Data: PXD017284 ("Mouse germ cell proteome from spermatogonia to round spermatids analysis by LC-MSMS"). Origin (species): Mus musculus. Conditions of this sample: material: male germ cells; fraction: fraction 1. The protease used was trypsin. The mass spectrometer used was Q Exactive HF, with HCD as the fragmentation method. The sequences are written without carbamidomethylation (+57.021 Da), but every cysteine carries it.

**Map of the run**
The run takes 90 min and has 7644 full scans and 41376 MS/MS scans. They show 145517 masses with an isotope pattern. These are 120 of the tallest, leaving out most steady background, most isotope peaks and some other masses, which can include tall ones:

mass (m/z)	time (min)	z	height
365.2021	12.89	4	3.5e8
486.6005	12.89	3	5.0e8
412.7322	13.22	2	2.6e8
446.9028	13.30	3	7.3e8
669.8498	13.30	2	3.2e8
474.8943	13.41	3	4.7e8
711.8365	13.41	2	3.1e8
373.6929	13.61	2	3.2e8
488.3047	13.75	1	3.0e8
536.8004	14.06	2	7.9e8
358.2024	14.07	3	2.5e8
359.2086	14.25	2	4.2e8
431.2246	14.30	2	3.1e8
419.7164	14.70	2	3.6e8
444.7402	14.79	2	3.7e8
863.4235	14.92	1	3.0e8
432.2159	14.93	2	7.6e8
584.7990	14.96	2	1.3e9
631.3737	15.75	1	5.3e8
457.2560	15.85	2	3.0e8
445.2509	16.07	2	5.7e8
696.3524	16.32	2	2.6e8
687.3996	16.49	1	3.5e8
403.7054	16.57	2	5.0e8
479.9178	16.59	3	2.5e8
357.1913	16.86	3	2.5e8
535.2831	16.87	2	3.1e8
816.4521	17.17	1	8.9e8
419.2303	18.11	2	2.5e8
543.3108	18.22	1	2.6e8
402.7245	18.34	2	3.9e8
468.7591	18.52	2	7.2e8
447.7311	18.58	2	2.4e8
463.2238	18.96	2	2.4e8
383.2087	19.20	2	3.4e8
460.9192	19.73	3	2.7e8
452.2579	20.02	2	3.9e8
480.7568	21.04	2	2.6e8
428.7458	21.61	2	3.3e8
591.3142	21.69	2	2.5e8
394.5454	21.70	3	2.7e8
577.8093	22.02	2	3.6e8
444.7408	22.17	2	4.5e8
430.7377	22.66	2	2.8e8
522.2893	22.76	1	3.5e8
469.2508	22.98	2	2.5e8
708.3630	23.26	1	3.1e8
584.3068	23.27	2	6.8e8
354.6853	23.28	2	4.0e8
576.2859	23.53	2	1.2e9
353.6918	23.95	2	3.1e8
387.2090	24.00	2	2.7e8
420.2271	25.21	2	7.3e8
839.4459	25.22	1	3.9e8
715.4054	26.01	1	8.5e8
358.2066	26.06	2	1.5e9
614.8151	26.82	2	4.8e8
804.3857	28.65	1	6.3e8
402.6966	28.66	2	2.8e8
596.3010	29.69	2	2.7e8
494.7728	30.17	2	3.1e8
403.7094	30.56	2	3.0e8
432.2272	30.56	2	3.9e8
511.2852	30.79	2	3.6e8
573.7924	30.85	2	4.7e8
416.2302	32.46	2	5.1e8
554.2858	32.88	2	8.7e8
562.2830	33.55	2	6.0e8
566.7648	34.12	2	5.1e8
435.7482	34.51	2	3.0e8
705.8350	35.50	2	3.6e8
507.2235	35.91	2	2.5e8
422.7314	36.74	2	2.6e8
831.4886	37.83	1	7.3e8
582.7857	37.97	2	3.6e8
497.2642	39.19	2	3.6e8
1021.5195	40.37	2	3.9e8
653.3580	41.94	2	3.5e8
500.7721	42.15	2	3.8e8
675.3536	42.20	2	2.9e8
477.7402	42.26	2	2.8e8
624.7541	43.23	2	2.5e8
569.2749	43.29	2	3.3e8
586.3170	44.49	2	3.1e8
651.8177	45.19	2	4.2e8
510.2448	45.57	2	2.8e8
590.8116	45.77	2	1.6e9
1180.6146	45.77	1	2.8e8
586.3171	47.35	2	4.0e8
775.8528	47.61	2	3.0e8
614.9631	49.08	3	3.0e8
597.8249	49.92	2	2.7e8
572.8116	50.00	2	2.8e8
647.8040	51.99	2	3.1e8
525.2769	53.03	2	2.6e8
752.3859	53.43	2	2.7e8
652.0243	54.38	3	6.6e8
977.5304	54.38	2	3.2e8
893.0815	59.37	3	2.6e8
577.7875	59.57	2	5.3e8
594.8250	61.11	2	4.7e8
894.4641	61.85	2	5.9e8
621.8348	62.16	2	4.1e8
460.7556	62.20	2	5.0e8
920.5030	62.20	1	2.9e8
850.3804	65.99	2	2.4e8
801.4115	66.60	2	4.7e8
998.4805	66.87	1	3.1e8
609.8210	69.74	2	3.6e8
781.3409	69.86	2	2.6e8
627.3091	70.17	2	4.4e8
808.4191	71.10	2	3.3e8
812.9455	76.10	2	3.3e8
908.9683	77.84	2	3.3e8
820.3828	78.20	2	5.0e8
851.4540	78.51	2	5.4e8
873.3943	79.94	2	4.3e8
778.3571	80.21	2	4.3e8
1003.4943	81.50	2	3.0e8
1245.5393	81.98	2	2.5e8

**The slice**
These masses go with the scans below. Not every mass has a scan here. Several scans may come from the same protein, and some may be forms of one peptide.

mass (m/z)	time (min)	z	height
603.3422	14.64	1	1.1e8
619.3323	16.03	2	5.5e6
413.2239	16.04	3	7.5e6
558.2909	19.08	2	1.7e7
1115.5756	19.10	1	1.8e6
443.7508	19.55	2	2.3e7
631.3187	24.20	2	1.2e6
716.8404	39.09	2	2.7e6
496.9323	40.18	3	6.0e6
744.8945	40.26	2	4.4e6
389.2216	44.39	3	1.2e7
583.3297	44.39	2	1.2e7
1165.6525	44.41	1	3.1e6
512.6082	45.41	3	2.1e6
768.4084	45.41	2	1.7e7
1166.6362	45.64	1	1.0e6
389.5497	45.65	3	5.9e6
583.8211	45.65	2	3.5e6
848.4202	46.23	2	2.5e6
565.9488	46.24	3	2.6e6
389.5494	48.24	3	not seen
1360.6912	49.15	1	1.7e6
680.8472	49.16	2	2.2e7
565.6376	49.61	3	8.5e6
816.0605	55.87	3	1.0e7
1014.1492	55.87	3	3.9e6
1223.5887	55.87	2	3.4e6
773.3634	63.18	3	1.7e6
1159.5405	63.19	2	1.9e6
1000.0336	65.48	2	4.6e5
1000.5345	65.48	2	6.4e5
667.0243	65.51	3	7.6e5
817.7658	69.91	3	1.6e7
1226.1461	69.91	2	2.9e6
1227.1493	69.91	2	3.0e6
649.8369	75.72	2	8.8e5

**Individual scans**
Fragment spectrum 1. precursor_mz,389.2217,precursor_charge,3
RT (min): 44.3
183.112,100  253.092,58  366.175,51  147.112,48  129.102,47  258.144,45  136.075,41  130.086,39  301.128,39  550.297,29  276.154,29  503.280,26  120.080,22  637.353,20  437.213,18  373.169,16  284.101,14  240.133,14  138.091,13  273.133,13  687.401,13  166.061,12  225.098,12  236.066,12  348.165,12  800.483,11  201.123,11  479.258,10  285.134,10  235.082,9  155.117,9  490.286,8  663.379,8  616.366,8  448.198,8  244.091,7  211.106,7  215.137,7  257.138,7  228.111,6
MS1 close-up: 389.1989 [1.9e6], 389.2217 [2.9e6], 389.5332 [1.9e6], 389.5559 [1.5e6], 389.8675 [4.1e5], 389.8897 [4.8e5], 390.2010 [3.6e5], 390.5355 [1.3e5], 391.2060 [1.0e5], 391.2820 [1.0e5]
Sequence: IDHLALLNEK [0.99]
Assignments:
m/z 129.10: y1-18
m/z 130.09: y1-17
m/z 147.11: y1
m/z 201.12: a2
m/z 211.11: b2-18
m/z 225.10: int. DH-28
m/z 240.13: b4(2+)
m/z 244.09: int. NE
m/z 253.09: int. DH
m/z 258.14: y2-18
m/z 276.15: y2
m/z 348.17: b3-18
m/z 366.18: b3
m/z 373.17: y3-17
m/z 437.21: int. DHLA
m/z 479.26: b4
m/z 503.28: y4
m/z 550.30: b5
m/z 616.37: y5
m/z 663.38: b6
m/z 687.40: y6
m/z 800.48: y7

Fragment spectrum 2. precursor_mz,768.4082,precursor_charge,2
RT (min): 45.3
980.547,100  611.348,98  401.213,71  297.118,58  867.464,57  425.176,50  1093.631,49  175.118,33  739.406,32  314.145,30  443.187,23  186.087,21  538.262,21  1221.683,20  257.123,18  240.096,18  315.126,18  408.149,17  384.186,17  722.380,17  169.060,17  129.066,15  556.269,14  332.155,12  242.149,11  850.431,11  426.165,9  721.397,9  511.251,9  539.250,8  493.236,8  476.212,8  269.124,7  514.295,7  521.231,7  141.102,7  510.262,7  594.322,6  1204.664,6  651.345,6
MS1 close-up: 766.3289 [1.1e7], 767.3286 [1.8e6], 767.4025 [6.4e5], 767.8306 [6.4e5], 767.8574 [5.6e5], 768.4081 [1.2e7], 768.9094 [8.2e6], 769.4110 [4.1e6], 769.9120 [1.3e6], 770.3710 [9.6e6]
Sequence: EGQQILQQPLPER [0.99]
Assignments:
m/z 169.06: b2-18
m/z 175.12: y1
m/z 186.09: int. GQ
m/z 242.15: int. QI
m/z 257.12: int. QQ
m/z 297.12: b3-18
m/z 314.15: int. GQQ
m/z 315.13: b3
m/z 384.19: y3-17
m/z 401.21: y3
m/z 425.18: b4-18
m/z 443.19: b4
m/z 514.30: y4
m/z 538.26: b5-18
m/z 556.27: b5
m/z 594.32: y5-17
m/z 611.35: y5
m/z 651.35: b6-18
m/z 721.40: y6-18
m/z 722.38: y6-17
m/z 739.41: y6
m/z 850.43: y7-17
m/z 867.46: y7
m/z 980.55: y8
m/z 1093.63: y9
m/z 1204.66: y10-17
m/z 1221.68: y10

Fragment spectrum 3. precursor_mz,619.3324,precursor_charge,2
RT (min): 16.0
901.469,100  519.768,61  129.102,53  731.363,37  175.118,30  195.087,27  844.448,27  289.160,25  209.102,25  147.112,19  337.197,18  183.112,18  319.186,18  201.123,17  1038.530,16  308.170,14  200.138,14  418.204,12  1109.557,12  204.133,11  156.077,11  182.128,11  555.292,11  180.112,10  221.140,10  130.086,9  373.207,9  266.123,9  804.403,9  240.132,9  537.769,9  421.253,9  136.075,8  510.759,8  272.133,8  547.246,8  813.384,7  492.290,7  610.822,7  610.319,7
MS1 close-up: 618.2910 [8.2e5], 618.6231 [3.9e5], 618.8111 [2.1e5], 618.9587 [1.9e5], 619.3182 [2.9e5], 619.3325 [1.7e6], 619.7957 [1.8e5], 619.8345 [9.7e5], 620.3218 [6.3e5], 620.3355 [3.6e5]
Sequence: KAHGLLAEENR [0.99]
Assignments:
m/z 175.12: y1
m/z 182.13: b2-18
m/z 183.11: b2-17
m/z 195.09: int. HG
m/z 200.14: b2
m/z 209.10: int. AH
m/z 266.12: int. AHG
m/z 272.13: y2-17
m/z 289.16: y2
m/z 308.17: int. HGL
m/z 319.19: b3-18
m/z 337.20: b3
m/z 418.20: y3
m/z 421.25: int. HGLL
m/z 510.76: y9-18(2+)
m/z 519.77: y9(2+)
m/z 547.25: y4
m/z 555.29: y10(2+)
m/z 610.82: prec-17(2+)
m/z 731.36: y6
m/z 844.45: y7
m/z 901.47: y8
m/z 1038.53: y9
m/z 1109.56: y10

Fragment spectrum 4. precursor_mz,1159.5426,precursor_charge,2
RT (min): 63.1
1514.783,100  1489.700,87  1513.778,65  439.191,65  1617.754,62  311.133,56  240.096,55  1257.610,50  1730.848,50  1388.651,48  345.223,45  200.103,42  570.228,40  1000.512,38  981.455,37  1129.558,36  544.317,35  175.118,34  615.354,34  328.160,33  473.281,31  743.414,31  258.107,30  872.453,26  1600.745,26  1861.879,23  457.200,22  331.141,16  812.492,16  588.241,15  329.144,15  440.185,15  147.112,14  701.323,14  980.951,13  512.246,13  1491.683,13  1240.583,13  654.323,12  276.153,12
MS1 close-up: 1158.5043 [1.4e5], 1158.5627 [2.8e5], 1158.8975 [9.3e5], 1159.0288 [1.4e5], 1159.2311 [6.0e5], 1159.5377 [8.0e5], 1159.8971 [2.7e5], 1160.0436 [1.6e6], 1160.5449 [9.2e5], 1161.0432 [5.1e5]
Sequence: EQAQMLQTMQEQEQAAQGLR [0.99]
Assignments:
m/z 175.12: y1
m/z 200.10: int. QA
m/z 240.10: b2-18
m/z 258.11: b2
m/z 311.13: b3-18
m/z 328.16: int. QAQ
m/z 329.14: b3
m/z 331.14: int. AQM
m/z 345.22: y3
m/z 439.19: b4-18
m/z 457.20: b4
m/z 473.28: y4
m/z 544.32: y5
m/z 570.23: b5-18
m/z 588.24: b5
m/z 615.35: y6
m/z 701.32: b6
m/z 743.41: y7
m/z 872.45: y8
m/z 1000.51: y9
m/z 1129.56: y10
m/z 1240.58: y11-17
m/z 1257.61: y11
m/z 1388.65: y12
m/z 1489.70: y13
m/z 1617.75: y14
m/z 1730.85: y15
m/z 1861.88: y16

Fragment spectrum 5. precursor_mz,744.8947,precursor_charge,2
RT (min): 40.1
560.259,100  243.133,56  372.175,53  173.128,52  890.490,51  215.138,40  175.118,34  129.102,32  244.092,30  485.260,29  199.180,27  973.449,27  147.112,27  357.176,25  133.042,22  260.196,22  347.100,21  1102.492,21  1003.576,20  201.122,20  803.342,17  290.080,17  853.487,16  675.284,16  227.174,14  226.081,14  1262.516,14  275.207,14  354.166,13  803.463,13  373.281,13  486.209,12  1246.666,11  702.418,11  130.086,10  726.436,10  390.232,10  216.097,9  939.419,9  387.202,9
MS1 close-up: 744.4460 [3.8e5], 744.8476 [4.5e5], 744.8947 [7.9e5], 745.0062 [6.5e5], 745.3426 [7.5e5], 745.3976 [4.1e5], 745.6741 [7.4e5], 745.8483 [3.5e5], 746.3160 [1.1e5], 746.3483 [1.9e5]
Sequence: LENELSTALQDKK [0.99]
Assignments:
m/z 129.10: y1-18
m/z 130.09: y1-17
m/z 147.11: y1
m/z 215.14: a2
m/z 243.13: b2
m/z 275.21: y2
m/z 357.18: b3
m/z 390.23: y3
m/z 702.42: y6
m/z 803.46: y7
m/z 890.49: y8
m/z 1003.58: y9
m/z 1246.67: y11
Probably mixed in: LLCEGLQDPQCR [z=2] - y1 175.12, b2 227.17, b3 387.20, y4 560.26, y5 675.28, y6 803.34, y8 973.45, y9 1102.49, y10 1262.52

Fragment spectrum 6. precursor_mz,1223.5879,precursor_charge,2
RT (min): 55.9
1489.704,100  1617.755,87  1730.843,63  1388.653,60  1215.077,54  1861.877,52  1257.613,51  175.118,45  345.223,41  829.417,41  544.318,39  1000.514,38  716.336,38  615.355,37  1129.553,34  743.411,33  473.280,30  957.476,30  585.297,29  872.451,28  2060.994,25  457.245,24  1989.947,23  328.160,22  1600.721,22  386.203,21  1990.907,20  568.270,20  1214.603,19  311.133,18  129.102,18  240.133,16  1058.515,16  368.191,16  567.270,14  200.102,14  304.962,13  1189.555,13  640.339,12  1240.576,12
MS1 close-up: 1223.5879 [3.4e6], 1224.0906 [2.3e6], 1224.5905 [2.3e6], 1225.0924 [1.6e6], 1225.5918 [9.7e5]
Relative to scan 4, this peptide measures about 128.09 Da heavier. The peaks in common include that scan's y9, y10, y11, y12, y13, y14, y15 and y16. Shifted by that mass: that scan's b2 to 386.20 (b3 here), b3 to 457.25 (b4 here), b4 to 585.30 (b5 here), b5 to 716.34 (b6 here), b6 to 829.42 (b7 here).
Sequence: KEQAQMLQTMQEQEQAAQGLR [0.99]
Assignments:
m/z 175.12: y1
m/z 200.10: int. QA
m/z 240.13: b2-18
m/z 328.16: int. QAQ
m/z 345.22: y3
m/z 368.19: b3-18
m/z 386.20: b3
m/z 457.25: b4
m/z 473.28: y4
m/z 544.32: y5
m/z 568.27: b5-17
m/z 585.30: b5
m/z 615.36: y6
m/z 716.34: b6
m/z 743.41: y7
m/z 829.42: b7
m/z 872.45: y8
m/z 957.48: b8
m/z 1000.51: y9
m/z 1058.52: b9
m/z 1129.55: y10
m/z 1189.56: b10
m/z 1215.08: prec-17(2+)
m/z 1240.58: y11-17
m/z 1257.61: y11
m/z 1388.65: y12
m/z 1489.70: y13
m/z 1600.72: y14-17
m/z 1617.76: y14
m/z 1730.84: y15
m/z 1861.88: y16
m/z 1989.95: y17
m/z 2060.99: y18

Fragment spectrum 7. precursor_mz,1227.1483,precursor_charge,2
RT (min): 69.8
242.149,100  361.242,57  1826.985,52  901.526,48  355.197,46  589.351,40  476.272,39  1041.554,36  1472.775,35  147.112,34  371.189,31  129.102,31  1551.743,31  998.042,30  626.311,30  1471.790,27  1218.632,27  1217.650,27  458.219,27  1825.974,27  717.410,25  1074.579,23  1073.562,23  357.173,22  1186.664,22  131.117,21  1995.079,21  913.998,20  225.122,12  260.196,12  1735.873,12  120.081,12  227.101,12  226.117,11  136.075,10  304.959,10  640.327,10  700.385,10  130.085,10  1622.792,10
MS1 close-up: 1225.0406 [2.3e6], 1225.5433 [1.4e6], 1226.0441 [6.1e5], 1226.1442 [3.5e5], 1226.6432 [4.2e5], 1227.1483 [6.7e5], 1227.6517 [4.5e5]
Sequence: LQESPAPEKGEVLGDALQLDTLK with an M+2 precursor [0.99]
Assignments:
m/z 129.10: y1-18
m/z 130.09: y1-17
m/z 147.11: y1
m/z 225.12: b2-17
m/z 227.10: int. PE
m/z 242.15: b2
m/z 260.20: y2
m/z 355.20: int. PEK
m/z 357.17: int. QLD
m/z 361.24: y3
m/z 371.19: b3
m/z 458.22: b4
m/z 476.27: y4
m/z 589.35: y5
m/z 626.31: b6
m/z 640.33: int. PEKGEV
m/z 700.39: y6-17
m/z 717.41: y6
m/z 901.53: y8
m/z 1186.66: y11
m/z 1471.79: y14
m/z 1825.97: y17
m/z 1826.99: y17 iso1

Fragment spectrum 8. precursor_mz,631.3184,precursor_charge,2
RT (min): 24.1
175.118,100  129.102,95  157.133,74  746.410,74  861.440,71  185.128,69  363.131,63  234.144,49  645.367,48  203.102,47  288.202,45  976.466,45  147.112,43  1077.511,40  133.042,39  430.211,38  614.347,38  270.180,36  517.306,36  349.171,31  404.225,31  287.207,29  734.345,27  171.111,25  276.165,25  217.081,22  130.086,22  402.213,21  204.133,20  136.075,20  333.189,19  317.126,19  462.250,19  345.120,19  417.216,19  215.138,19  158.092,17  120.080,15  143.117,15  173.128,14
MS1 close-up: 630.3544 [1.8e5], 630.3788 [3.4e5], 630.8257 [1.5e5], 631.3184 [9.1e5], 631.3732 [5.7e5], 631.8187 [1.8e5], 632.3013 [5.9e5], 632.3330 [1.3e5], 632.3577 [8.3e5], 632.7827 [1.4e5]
Sequence: LATDN(deam)TQLQTR [0.99]
Assignments:
m/z 157.13: a2
m/z 158.09: y1-17
m/z 175.12: y1
m/z 185.13: b2
m/z 217.08: int. TD
m/z 276.17: y2
m/z 404.23: y3
m/z 517.31: y4
m/z 645.37: y5
m/z 746.41: y6
m/z 861.44: y7
m/z 976.47: y8
m/z 1077.51: y9

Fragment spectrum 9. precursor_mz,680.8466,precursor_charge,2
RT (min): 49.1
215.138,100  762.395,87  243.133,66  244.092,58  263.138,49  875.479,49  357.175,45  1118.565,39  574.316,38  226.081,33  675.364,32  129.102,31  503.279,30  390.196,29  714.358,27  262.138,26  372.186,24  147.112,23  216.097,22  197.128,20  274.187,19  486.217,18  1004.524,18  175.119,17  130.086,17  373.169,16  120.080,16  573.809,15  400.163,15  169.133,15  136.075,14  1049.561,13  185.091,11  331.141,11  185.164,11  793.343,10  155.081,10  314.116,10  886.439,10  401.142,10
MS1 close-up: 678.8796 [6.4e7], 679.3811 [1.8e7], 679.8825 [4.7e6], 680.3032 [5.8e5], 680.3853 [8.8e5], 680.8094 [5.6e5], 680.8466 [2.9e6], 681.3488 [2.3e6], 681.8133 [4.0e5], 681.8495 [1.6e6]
Relative to scan 5, the neutral mass is about 128.10 Da lighter. Recurring here: that scan's b2, b3 and y1. Moved by the same mass: scan 5's y3 to 262.14 (y2 here), y6 to 574.32 (y5 here), y7 to 675.36 (y6 here), y8 to 762.40 (y7 here), y9 to 875.48 (y8 here).
Sequence: LENELSTALQDK [0.99]
Assignments:
m/z 129.10: y1-18
m/z 130.09: y1-17
m/z 147.11: y1
m/z 215.14: a2
m/z 216.10: int. EN-28
m/z 226.08: int. EN-18
m/z 243.13: b2
m/z 244.09: int. EN
m/z 262.14: y2
m/z 357.18: b3
m/z 372.19: y3-18
m/z 373.17: y3-17
m/z 390.20: y3
m/z 486.22: b4
m/z 503.28: y4
m/z 574.32: y5
m/z 675.36: y6
m/z 762.40: y7
m/z 875.48: y8
m/z 1004.52: y9
m/z 1118.57: y10

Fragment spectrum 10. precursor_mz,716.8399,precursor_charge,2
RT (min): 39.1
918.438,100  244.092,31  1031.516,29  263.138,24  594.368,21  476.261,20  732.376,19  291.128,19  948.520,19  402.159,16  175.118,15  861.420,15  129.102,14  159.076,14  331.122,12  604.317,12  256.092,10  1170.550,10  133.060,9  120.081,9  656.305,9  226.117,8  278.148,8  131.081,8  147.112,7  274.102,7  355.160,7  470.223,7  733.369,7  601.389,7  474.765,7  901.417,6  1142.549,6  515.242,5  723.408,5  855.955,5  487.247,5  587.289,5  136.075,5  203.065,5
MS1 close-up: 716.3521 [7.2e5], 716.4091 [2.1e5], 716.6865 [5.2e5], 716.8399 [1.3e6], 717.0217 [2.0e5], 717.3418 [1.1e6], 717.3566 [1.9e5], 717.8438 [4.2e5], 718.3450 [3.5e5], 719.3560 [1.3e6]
Sequence: ASDQLGEQQGRPF [0.99]
Assignments:
m/z 120.08: imm F
m/z 131.08: a2
m/z 159.08: b2
m/z 203.07: int. SD
m/z 244.09: int. DQ
m/z 256.09: b3-18
m/z 263.14: y2
m/z 274.10: b3
m/z 331.12: int. SDQ
m/z 402.16: b4
m/z 476.26: y4
m/z 487.25: a5
m/z 515.24: b5
m/z 587.29: y5-17
m/z 604.32: y5
m/z 732.38: y6
m/z 861.42: y7
m/z 901.42: y8-17
m/z 918.44: y8
m/z 1031.52: y9
m/z 1142.55: y10-17
m/z 1170.55: b11

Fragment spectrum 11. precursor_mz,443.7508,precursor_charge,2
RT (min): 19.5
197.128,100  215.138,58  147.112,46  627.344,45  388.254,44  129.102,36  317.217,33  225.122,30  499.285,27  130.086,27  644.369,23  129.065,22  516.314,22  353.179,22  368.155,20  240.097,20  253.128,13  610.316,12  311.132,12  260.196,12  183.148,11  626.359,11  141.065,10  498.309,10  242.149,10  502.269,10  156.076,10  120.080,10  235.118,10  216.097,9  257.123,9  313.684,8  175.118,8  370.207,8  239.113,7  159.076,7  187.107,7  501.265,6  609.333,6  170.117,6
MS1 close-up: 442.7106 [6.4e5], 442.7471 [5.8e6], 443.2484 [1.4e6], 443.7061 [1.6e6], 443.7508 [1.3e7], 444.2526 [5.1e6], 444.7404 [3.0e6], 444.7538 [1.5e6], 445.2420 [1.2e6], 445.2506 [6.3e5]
Sequence: ELQQAGLK [0.99]
Assignments:
m/z 129.07: int. AG
m/z 129.10: y1-18
m/z 130.09: y1-17
m/z 147.11: y1
m/z 215.14: a2
m/z 225.12: b2-18
m/z 242.15: int. LQ
m/z 257.12: int. QQ
m/z 260.20: y2
m/z 317.22: y3
m/z 353.18: b3-18
m/z 370.21: int. LQQ
m/z 388.25: y4
m/z 499.29: y5-17
m/z 516.31: y5
m/z 627.34: y6-17
m/z 644.37: y6

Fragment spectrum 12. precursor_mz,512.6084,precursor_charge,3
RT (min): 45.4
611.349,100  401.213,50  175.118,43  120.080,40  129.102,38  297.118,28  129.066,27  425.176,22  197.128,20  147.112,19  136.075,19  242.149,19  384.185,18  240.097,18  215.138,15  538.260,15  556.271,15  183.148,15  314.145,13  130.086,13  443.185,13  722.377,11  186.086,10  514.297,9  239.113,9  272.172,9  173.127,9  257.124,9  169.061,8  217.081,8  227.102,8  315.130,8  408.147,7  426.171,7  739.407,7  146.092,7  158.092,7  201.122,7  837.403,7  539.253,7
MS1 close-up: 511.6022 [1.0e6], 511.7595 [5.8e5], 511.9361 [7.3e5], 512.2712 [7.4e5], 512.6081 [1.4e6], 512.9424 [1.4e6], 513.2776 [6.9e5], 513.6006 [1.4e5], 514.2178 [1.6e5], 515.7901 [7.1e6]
Same neutral mass as scan 2, in a different charge state and at about the same time. Recurring here: that scan's b3, b4, b5, y1, y3, y4, y5 and y6.
Sequence: EGQQILQQPLPER [0.99]
Assignments:
m/z 158.09: y1-17
m/z 169.06: b2-18
m/z 175.12: y1
m/z 186.09: int. GQ
m/z 227.10: int. PE
m/z 242.15: int. QI
m/z 257.12: int. QQ
m/z 297.12: b3-18
m/z 314.15: int. GQQ
m/z 315.13: b3
m/z 384.19: y3-17
m/z 401.21: y3
m/z 425.18: b4-18
m/z 443.19: b4
m/z 514.30: y4
m/z 538.26: b5-18
m/z 556.27: b5
m/z 611.35: y5
m/z 722.38: y6-17
m/z 739.41: y6

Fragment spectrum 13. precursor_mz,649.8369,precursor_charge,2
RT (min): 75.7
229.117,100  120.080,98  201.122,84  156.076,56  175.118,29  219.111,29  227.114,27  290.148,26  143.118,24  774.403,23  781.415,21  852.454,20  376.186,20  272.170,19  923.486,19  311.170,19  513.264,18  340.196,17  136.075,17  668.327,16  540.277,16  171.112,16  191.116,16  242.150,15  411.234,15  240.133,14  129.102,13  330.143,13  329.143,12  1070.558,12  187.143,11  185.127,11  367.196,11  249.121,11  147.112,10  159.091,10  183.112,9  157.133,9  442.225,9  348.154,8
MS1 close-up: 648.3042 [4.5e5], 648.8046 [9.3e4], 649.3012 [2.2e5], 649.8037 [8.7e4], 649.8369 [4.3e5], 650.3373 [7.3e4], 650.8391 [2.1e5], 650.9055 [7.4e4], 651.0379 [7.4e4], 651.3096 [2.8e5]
Sequence: VEFAALQEALAH [0.99]
Assignments:
m/z 120.08: imm F
m/z 156.08: y1
m/z 157.13: int. AL-28
m/z 185.13: int. AL
m/z 191.12: int. FA-28
m/z 201.12: a2
m/z 219.11: int. FA
m/z 227.11: y2
m/z 229.12: b2
m/z 242.15: int. LQ
m/z 290.15: int. FAA
m/z 329.14: int. QEA
m/z 330.14: int. EFA-18
m/z 340.20: y3
m/z 348.15: int. EFA
m/z 376.19: b3
m/z 411.23: y4
m/z 442.23: int. ALQE
m/z 540.28: y5
m/z 668.33: y6
m/z 781.42: y7
m/z 852.45: y8
m/z 923.49: y9
m/z 1070.56: y10

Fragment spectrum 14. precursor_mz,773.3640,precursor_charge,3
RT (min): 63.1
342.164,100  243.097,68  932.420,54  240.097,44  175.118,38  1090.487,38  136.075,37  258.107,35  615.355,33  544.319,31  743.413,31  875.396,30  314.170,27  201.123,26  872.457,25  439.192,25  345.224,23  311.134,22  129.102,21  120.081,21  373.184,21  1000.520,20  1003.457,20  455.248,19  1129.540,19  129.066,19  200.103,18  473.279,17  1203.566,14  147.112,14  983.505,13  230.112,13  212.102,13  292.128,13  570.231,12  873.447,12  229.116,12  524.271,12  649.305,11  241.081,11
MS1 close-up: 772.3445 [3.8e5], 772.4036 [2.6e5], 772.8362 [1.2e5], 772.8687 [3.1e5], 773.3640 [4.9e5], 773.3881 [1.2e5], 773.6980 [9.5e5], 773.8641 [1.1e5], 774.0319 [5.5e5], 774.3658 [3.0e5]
The same neutral mass as scan 4, at another charge and at about the same time. The peaks in common include scan 4's y1, y3, y4, y5, y6, y7, y8 and y9.
Sequence: EQAQMLQTMQEQEQAAQGLR [0.99]
Assignments:
m/z 175.12: y1
m/z 230.11: a2
m/z 240.10: b2-18
m/z 241.08: b2-17
m/z 258.11: b2
m/z 311.13: b3-18
m/z 345.22: y3
m/z 439.19: b4-18
m/z 473.28: y4
m/z 544.32: y5
m/z 570.23: b5-18
m/z 615.36: y6
m/z 743.41: y7
m/z 872.46: y8
m/z 1000.52: y9

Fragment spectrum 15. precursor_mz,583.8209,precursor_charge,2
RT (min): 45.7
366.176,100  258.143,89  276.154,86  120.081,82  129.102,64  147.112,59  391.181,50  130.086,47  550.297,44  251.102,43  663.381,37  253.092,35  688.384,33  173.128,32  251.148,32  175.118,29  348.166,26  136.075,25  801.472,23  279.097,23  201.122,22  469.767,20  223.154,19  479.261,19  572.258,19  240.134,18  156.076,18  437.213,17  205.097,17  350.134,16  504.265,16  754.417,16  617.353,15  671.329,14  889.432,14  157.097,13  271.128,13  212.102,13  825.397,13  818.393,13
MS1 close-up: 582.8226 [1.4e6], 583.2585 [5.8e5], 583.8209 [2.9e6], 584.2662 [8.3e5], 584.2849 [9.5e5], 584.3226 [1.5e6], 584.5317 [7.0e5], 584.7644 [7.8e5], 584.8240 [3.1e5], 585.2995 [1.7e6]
Relative to scan 1, the neutral mass is about 0.98 Da heavier. Shared peaks include that scan's b3, b4, b5, b6, y1 and y2. Shifted by that mass: that scan's y4 to 504.27, y5 to 617.35, y6 to 688.38, y7 to 801.47.
Sequence: IDHLALLN(deam)EK [0.99]
Assignments:
m/z 129.10: y1-18
m/z 130.09: y1-17
m/z 147.11: y1
m/z 201.12: a2
m/z 223.15: int. HL-28
m/z 251.15: int. HL
m/z 253.09: int. DH
m/z 258.14: y2-18
m/z 276.15: y2
m/z 348.17: b3-18
m/z 366.18: b3
m/z 391.18: y3
m/z 437.21: int. DHLA
m/z 469.77: y8(2+)
m/z 479.26: b4
m/z 504.27: y4
m/z 550.30: b5
m/z 617.35: y5
m/z 663.38: b6
m/z 688.38: y6
m/z 801.47: y7

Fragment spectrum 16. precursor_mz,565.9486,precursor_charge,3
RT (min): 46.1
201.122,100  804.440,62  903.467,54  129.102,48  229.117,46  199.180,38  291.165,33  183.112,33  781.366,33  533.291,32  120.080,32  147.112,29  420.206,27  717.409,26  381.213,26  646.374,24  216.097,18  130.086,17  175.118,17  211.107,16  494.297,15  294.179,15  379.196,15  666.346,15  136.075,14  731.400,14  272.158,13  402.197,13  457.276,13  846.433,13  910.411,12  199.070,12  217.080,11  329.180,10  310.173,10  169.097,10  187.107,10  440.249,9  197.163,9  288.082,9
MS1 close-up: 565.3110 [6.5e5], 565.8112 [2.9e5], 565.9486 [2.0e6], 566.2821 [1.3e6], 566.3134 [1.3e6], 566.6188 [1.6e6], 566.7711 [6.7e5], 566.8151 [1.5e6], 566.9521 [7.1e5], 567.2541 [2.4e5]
Sequence: KISQLSEEN(deam)GDLSFK [0.99]
Assignments:
m/z 120.08: imm F
m/z 129.10: y1-18
m/z 130.09: y1-17
m/z 147.11: y1
m/z 288.08: int. N(deam)GD
m/z 294.18: y2
m/z 329.18: int. ISQ
m/z 381.21: y3
m/z 440.25: b4-17
m/z 457.28: b4
m/z 494.30: y4
m/z 666.35: y6
m/z 781.37: y7
m/z 910.41: y8

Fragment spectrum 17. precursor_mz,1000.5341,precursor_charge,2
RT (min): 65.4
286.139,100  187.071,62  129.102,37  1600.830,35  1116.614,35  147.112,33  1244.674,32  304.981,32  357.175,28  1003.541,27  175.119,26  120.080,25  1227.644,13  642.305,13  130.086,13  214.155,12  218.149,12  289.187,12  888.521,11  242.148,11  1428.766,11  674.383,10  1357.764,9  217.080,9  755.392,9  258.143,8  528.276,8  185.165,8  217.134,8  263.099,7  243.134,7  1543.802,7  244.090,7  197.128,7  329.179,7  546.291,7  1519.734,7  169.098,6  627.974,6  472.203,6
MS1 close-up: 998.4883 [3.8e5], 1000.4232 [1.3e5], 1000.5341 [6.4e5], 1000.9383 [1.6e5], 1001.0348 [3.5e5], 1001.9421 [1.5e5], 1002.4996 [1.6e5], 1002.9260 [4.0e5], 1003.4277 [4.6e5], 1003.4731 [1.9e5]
Sequence: GEVLGDALQLDTLKQEAAK with an M+1 precursor [0.99]
Assignments:
m/z 129.10: y1-18
m/z 130.09: y1-17
m/z 147.11: y1
m/z 187.07: b2
m/z 214.16: int. LQ-28
m/z 217.08: int. DT
m/z 218.15: y2
m/z 242.15: int. LQ
m/z 244.09: int. GDA
m/z 258.14: a3
m/z 286.14: b3
m/z 289.19: y3
m/z 357.18: int. QLD
m/z 528.28: y5-18
m/z 546.29: y5
m/z 642.31: b7
m/z 674.38: y6
m/z 755.39: b8
m/z 888.52: y8
m/z 1003.54: y9
m/z 1116.61: y10
m/z 1227.64: y11-17
m/z 1244.67: y11
m/z 1357.76: y12
m/z 1543.80: y14
m/z 1600.83: y15

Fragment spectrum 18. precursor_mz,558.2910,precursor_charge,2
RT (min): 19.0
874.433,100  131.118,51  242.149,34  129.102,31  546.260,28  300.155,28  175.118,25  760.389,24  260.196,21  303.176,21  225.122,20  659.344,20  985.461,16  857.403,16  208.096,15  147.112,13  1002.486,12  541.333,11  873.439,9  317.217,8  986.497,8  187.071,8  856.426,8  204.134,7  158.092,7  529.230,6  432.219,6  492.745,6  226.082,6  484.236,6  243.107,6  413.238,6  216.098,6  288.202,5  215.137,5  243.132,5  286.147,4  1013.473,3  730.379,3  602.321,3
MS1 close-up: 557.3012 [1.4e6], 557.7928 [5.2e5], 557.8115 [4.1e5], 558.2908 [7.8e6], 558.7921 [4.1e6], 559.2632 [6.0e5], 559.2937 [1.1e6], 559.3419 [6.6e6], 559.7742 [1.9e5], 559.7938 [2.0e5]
Sequence: LQNTLNEQR [0.99]
Assignments:
m/z 158.09: y1-17
m/z 175.12: y1
m/z 215.14: int. TL
m/z 216.10: int. NT
m/z 225.12: b2-17
m/z 242.15: b2
m/z 243.11: int. QN
m/z 286.15: y2-17
m/z 303.18: y2
m/z 432.22: y3
m/z 492.75: y8-18(2+)
m/z 529.23: y4-17
m/z 546.26: y4
m/z 659.34: y5
m/z 760.39: y6
m/z 856.43: y7-18
m/z 857.40: y7-17
m/z 874.43: y7
m/z 985.46: y8-17
m/z 1002.49: y8

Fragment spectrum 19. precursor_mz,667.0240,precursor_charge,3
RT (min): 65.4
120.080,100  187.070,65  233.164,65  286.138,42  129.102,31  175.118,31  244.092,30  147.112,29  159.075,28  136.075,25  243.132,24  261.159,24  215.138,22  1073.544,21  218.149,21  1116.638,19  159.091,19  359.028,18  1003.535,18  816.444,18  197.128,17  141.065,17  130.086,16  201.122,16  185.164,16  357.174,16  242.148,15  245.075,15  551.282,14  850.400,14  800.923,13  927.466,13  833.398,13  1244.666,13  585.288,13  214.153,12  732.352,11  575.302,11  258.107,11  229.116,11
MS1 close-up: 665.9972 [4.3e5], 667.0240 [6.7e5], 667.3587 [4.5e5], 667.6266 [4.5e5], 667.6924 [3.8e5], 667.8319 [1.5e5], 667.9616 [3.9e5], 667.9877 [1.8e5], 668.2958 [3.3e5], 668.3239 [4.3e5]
Sequence: GEVLGDALQLDTLKQEAAK [0.90]
Assignments:
m/z 129.10: y1-18
m/z 130.09: y1-17
m/z 147.11: y1
m/z 159.08: a2
m/z 187.07: b2
m/z 201.12: y2-17
m/z 218.15: y2
m/z 244.09: int. GDA
m/z 286.14: b3
m/z 357.17: int. QLD
m/z 800.92: y15(2+)
m/z 1003.54: y9
m/z 1244.67: y11

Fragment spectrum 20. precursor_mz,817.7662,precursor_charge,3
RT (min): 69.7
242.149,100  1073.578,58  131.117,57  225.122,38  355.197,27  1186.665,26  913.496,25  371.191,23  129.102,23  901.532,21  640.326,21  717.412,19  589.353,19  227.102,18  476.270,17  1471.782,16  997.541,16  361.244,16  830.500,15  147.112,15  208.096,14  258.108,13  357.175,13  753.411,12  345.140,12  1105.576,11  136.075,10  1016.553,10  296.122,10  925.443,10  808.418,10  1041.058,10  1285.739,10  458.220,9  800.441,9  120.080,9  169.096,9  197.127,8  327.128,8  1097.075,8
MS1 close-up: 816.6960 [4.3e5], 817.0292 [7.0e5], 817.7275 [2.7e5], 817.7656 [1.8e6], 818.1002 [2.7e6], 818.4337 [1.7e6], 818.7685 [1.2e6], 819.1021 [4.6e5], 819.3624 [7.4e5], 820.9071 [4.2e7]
Sequence: LQESPAPEKGEVLGDALQLDTLK [0.99]
Assignments:
m/z 129.10: y1-18
m/z 147.11: y1
m/z 169.10: int. PA
m/z 225.12: b2-17
m/z 227.10: int. PE
m/z 242.15: b2
m/z 258.11: int. QE
m/z 327.13: int. QES-18
m/z 345.14: int. QES
m/z 355.20: int. PEK
m/z 357.18: int. QLD
m/z 361.24: y3
m/z 371.19: b3
m/z 458.22: b4
m/z 476.27: y4
m/z 589.35: y5
m/z 640.33: int. PEKGEV
m/z 717.41: y6
m/z 800.44: y15(2+)
m/z 830.50: y7
m/z 901.53: y8
m/z 913.50: y17(2+)
m/z 997.54: y19(2+)
m/z 1016.55: y9
m/z 1041.06: y20(2+)
m/z 1073.58: y10
m/z 1105.58: y21(2+)
m/z 1186.67: y11
m/z 1285.74: y12
m/z 1471.78: y14

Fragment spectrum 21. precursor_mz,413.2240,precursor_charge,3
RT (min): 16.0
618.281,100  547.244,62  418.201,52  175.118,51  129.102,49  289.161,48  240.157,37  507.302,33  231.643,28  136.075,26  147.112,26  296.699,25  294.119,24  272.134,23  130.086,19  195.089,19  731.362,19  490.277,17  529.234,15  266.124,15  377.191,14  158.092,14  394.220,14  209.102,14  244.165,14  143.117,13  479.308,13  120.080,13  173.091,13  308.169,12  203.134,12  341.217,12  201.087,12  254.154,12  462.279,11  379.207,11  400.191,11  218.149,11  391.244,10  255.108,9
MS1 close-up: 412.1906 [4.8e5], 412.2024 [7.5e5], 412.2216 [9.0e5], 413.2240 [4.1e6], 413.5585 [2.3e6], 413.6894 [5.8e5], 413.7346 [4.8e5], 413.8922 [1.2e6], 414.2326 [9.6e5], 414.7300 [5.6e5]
Same neutral mass as scan 3, in a different charge state and at about the same time. Shared peaks include that scan's y1, y2, y3, y4 and y6.
Sequence: KAHGLLAEENR [0.99]
Assignments:
m/z 158.09: y1-17
m/z 173.09: int. AE-28
m/z 175.12: y1
m/z 195.09: int. HG
m/z 201.09: int. AE
m/z 209.10: int. AH
m/z 254.15: b5(2+)
m/z 266.12: int. AHG
m/z 272.13: y2-17
m/z 289.16: y2
m/z 308.17: int. HGL
m/z 377.19: b4-17
m/z 379.21: int. AHGL
m/z 394.22: b4
m/z 400.19: y3-18
m/z 418.20: y3
m/z 479.31: a5
m/z 490.28: b5-17
m/z 507.30: b5
m/z 529.23: y4-18
m/z 547.24: y4
m/z 618.28: y5
m/z 731.36: y6

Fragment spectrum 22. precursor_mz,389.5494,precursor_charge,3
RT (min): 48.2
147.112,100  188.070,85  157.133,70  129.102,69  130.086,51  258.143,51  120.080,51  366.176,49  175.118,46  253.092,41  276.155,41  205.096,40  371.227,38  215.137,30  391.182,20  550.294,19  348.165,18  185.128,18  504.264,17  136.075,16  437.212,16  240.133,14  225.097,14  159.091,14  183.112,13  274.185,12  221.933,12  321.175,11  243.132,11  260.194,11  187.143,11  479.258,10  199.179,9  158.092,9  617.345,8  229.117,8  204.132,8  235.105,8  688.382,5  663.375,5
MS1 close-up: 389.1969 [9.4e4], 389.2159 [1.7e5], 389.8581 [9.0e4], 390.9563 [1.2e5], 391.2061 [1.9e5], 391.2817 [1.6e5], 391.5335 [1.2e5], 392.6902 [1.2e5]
Same neutral mass as scan 15, at another charge, but 3 min later. Shared peaks include scan 15's b5, b6, y1, y2, y3, y4, y5 and y6.
Sequence: IDHLALLN(deam)EK [0.99]
Assignments:
m/z 129.10: y1-18
m/z 130.09: y1-17
m/z 147.11: y1
m/z 229.12: b2
m/z 240.13: b4(2+)
m/z 258.14: y2-18
m/z 276.16: y2
m/z 348.17: b3-18
m/z 366.18: b3
m/z 391.18: y3
m/z 437.21: int. DHLA
m/z 479.26: b4
m/z 504.26: y4
m/z 550.29: b5
m/z 617.35: y5
m/z 663.38: b6
m/z 688.38: y6

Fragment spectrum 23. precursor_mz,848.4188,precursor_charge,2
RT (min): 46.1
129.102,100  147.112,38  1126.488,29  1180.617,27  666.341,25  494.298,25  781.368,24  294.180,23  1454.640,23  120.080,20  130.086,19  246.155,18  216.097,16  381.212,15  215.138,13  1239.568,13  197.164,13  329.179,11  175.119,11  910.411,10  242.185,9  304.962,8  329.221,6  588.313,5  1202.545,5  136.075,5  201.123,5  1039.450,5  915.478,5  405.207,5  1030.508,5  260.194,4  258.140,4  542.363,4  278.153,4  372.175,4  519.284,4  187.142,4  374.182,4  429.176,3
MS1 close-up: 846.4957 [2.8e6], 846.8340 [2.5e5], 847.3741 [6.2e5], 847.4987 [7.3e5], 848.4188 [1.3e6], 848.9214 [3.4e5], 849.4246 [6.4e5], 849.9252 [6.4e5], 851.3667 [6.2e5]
The same neutral mass as scan 16, in a different charge state and at about the same time. The peaks in common include scan 16's y1, y2, y3, y4, y6, y7 and y8.
Sequence: KISQLSEEN(deam)GDLSFK [0.99]
Assignments:
m/z 120.08: imm F
m/z 129.10: y1-18
m/z 130.09: y1-17
m/z 147.11: y1
m/z 201.12: int. IS
m/z 216.10: int. SQ
m/z 242.19: b2
m/z 294.18: y2
m/z 329.18: int. ISQ
m/z 329.22: b3
m/z 381.21: y3
m/z 494.30: y4
m/z 666.34: y6
m/z 781.37: y7
m/z 910.41: y8
m/z 915.48: b8
m/z 1030.51: b9
m/z 1039.45: y9
m/z 1126.49: y10
m/z 1202.55: b11
m/z 1239.57: y11

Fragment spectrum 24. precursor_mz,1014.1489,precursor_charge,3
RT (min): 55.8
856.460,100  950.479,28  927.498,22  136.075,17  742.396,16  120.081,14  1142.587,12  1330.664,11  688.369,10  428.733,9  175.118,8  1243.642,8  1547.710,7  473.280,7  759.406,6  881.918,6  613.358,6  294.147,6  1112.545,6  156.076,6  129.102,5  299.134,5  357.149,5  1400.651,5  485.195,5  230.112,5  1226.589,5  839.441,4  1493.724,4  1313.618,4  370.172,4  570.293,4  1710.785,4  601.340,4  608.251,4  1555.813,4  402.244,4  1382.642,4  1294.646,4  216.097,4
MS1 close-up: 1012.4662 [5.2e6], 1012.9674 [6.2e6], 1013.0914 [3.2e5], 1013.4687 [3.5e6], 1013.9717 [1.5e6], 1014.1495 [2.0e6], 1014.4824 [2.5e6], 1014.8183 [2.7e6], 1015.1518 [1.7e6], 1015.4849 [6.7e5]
Sequence: KLELEEPDSANSSFYSTQSAPASQANLR [0.99]
Assignments:
m/z 120.08: imm F
m/z 136.08: imm Y
m/z 175.12: y1
m/z 216.10: int. QS
m/z 230.11: int. TQ
m/z 402.24: y3
m/z 428.73: y8(2+)
m/z 473.28: y4
m/z 485.20: int. PDSAN
m/z 601.34: y5
m/z 613.36: b5
m/z 688.37: y6
m/z 742.40: b6
m/z 759.41: y7
m/z 839.44: b7
m/z 856.46: y8
m/z 927.50: y9
m/z 1112.55: b10
m/z 1142.59: y11
m/z 1226.59: b11
m/z 1243.64: y12
m/z 1313.62: b12
m/z 1330.66: y13
m/z 1382.64: b13-18
m/z 1400.65: b13
m/z 1493.72: y14
m/z 1547.71: b14
m/z 1710.79: b15

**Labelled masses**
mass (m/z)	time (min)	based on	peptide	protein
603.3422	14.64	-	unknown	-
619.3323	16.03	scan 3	KAHGLLAEENR	Numa1
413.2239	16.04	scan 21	KAHGLLAEENR	Numa1
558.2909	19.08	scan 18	LQNTLNEQR	Numa1
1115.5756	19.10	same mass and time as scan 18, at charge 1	LQNTLNEQR	Numa1
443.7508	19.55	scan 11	ELQQAGLK	Numa1
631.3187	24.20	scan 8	LATDN(deam)TQLQTR	Numa1
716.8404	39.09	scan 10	ASDQLGEQQGRPF	Numa1
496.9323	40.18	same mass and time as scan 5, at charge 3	LENELSTALQDKK	Numa1
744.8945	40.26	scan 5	LENELSTALQDKK	Numa1
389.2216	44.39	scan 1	IDHLALLNEK	Numa1
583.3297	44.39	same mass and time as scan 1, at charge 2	IDHLALLNEK	Numa1
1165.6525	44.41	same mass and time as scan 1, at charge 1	IDHLALLNEK	Numa1
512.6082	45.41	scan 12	EGQQILQQPLPER	Numa1
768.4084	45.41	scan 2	EGQQILQQPLPER	Numa1
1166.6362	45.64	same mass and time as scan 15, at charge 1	IDHLALLN(deam)EK	Numa1
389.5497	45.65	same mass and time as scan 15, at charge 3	IDHLALLN(deam)EK	Numa1
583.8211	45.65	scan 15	IDHLALLN(deam)EK	Numa1
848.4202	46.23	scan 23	KISQLSEEN(deam)GDLSFK	Numa1
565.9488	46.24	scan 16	KISQLSEEN(deam)GDLSFK	Numa1
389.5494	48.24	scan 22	IDHLALLN(deam)EK	Numa1
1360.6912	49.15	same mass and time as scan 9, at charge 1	LENELSTALQDK	Numa1
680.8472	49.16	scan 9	LENELSTALQDK	Numa1
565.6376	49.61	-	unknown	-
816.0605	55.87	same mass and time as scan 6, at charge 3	KEQAQMLQTMQEQEQAAQGLR	Numa1
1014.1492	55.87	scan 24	KLELEEPDSANSSFYSTQSAPASQANLR	Numa1
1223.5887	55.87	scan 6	KEQAQMLQTMQEQEQAAQGLR	Numa1
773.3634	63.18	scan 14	EQAQMLQTMQEQEQAAQGLR	Numa1
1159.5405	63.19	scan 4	EQAQMLQTMQEQEQAAQGLR	Numa1
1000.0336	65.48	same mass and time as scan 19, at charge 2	GEVLGDALQLDTLKQEAAK	Numa1
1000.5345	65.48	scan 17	GEVLGDALQLDTLKQEAAK with an M+1 precursor	Numa1
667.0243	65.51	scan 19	GEVLGDALQLDTLKQEAAK	Numa1
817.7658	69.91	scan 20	LQESPAPEKGEVLGDALQLDTLK	Numa1
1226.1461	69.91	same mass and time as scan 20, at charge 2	LQESPAPEKGEVLGDALQLDTLK	Numa1
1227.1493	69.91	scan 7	LQESPAPEKGEVLGDALQLDTLK with an M+2 precursor	Numa1
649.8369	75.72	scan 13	VEFAALQEALAH	Numa1

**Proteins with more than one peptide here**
- Scans 1, 2, 3, 4, 5, 6, 7, 8, 9, 10, 11, 12, 13, 14, 15, 16, 17, 18, 19, 20, 21, 22, 23 and 24: 16 peptides of Nuclear mitotic apparatus protein 1 (Numa1, E9Q7G0). These scans cover residues 48-60, 256-265, 310-324, 360-372, 395-433, 524-544, 935-947, 1021-1041, 1438-1448, 1640-1647 and 1804-1831 of its 2094 residues.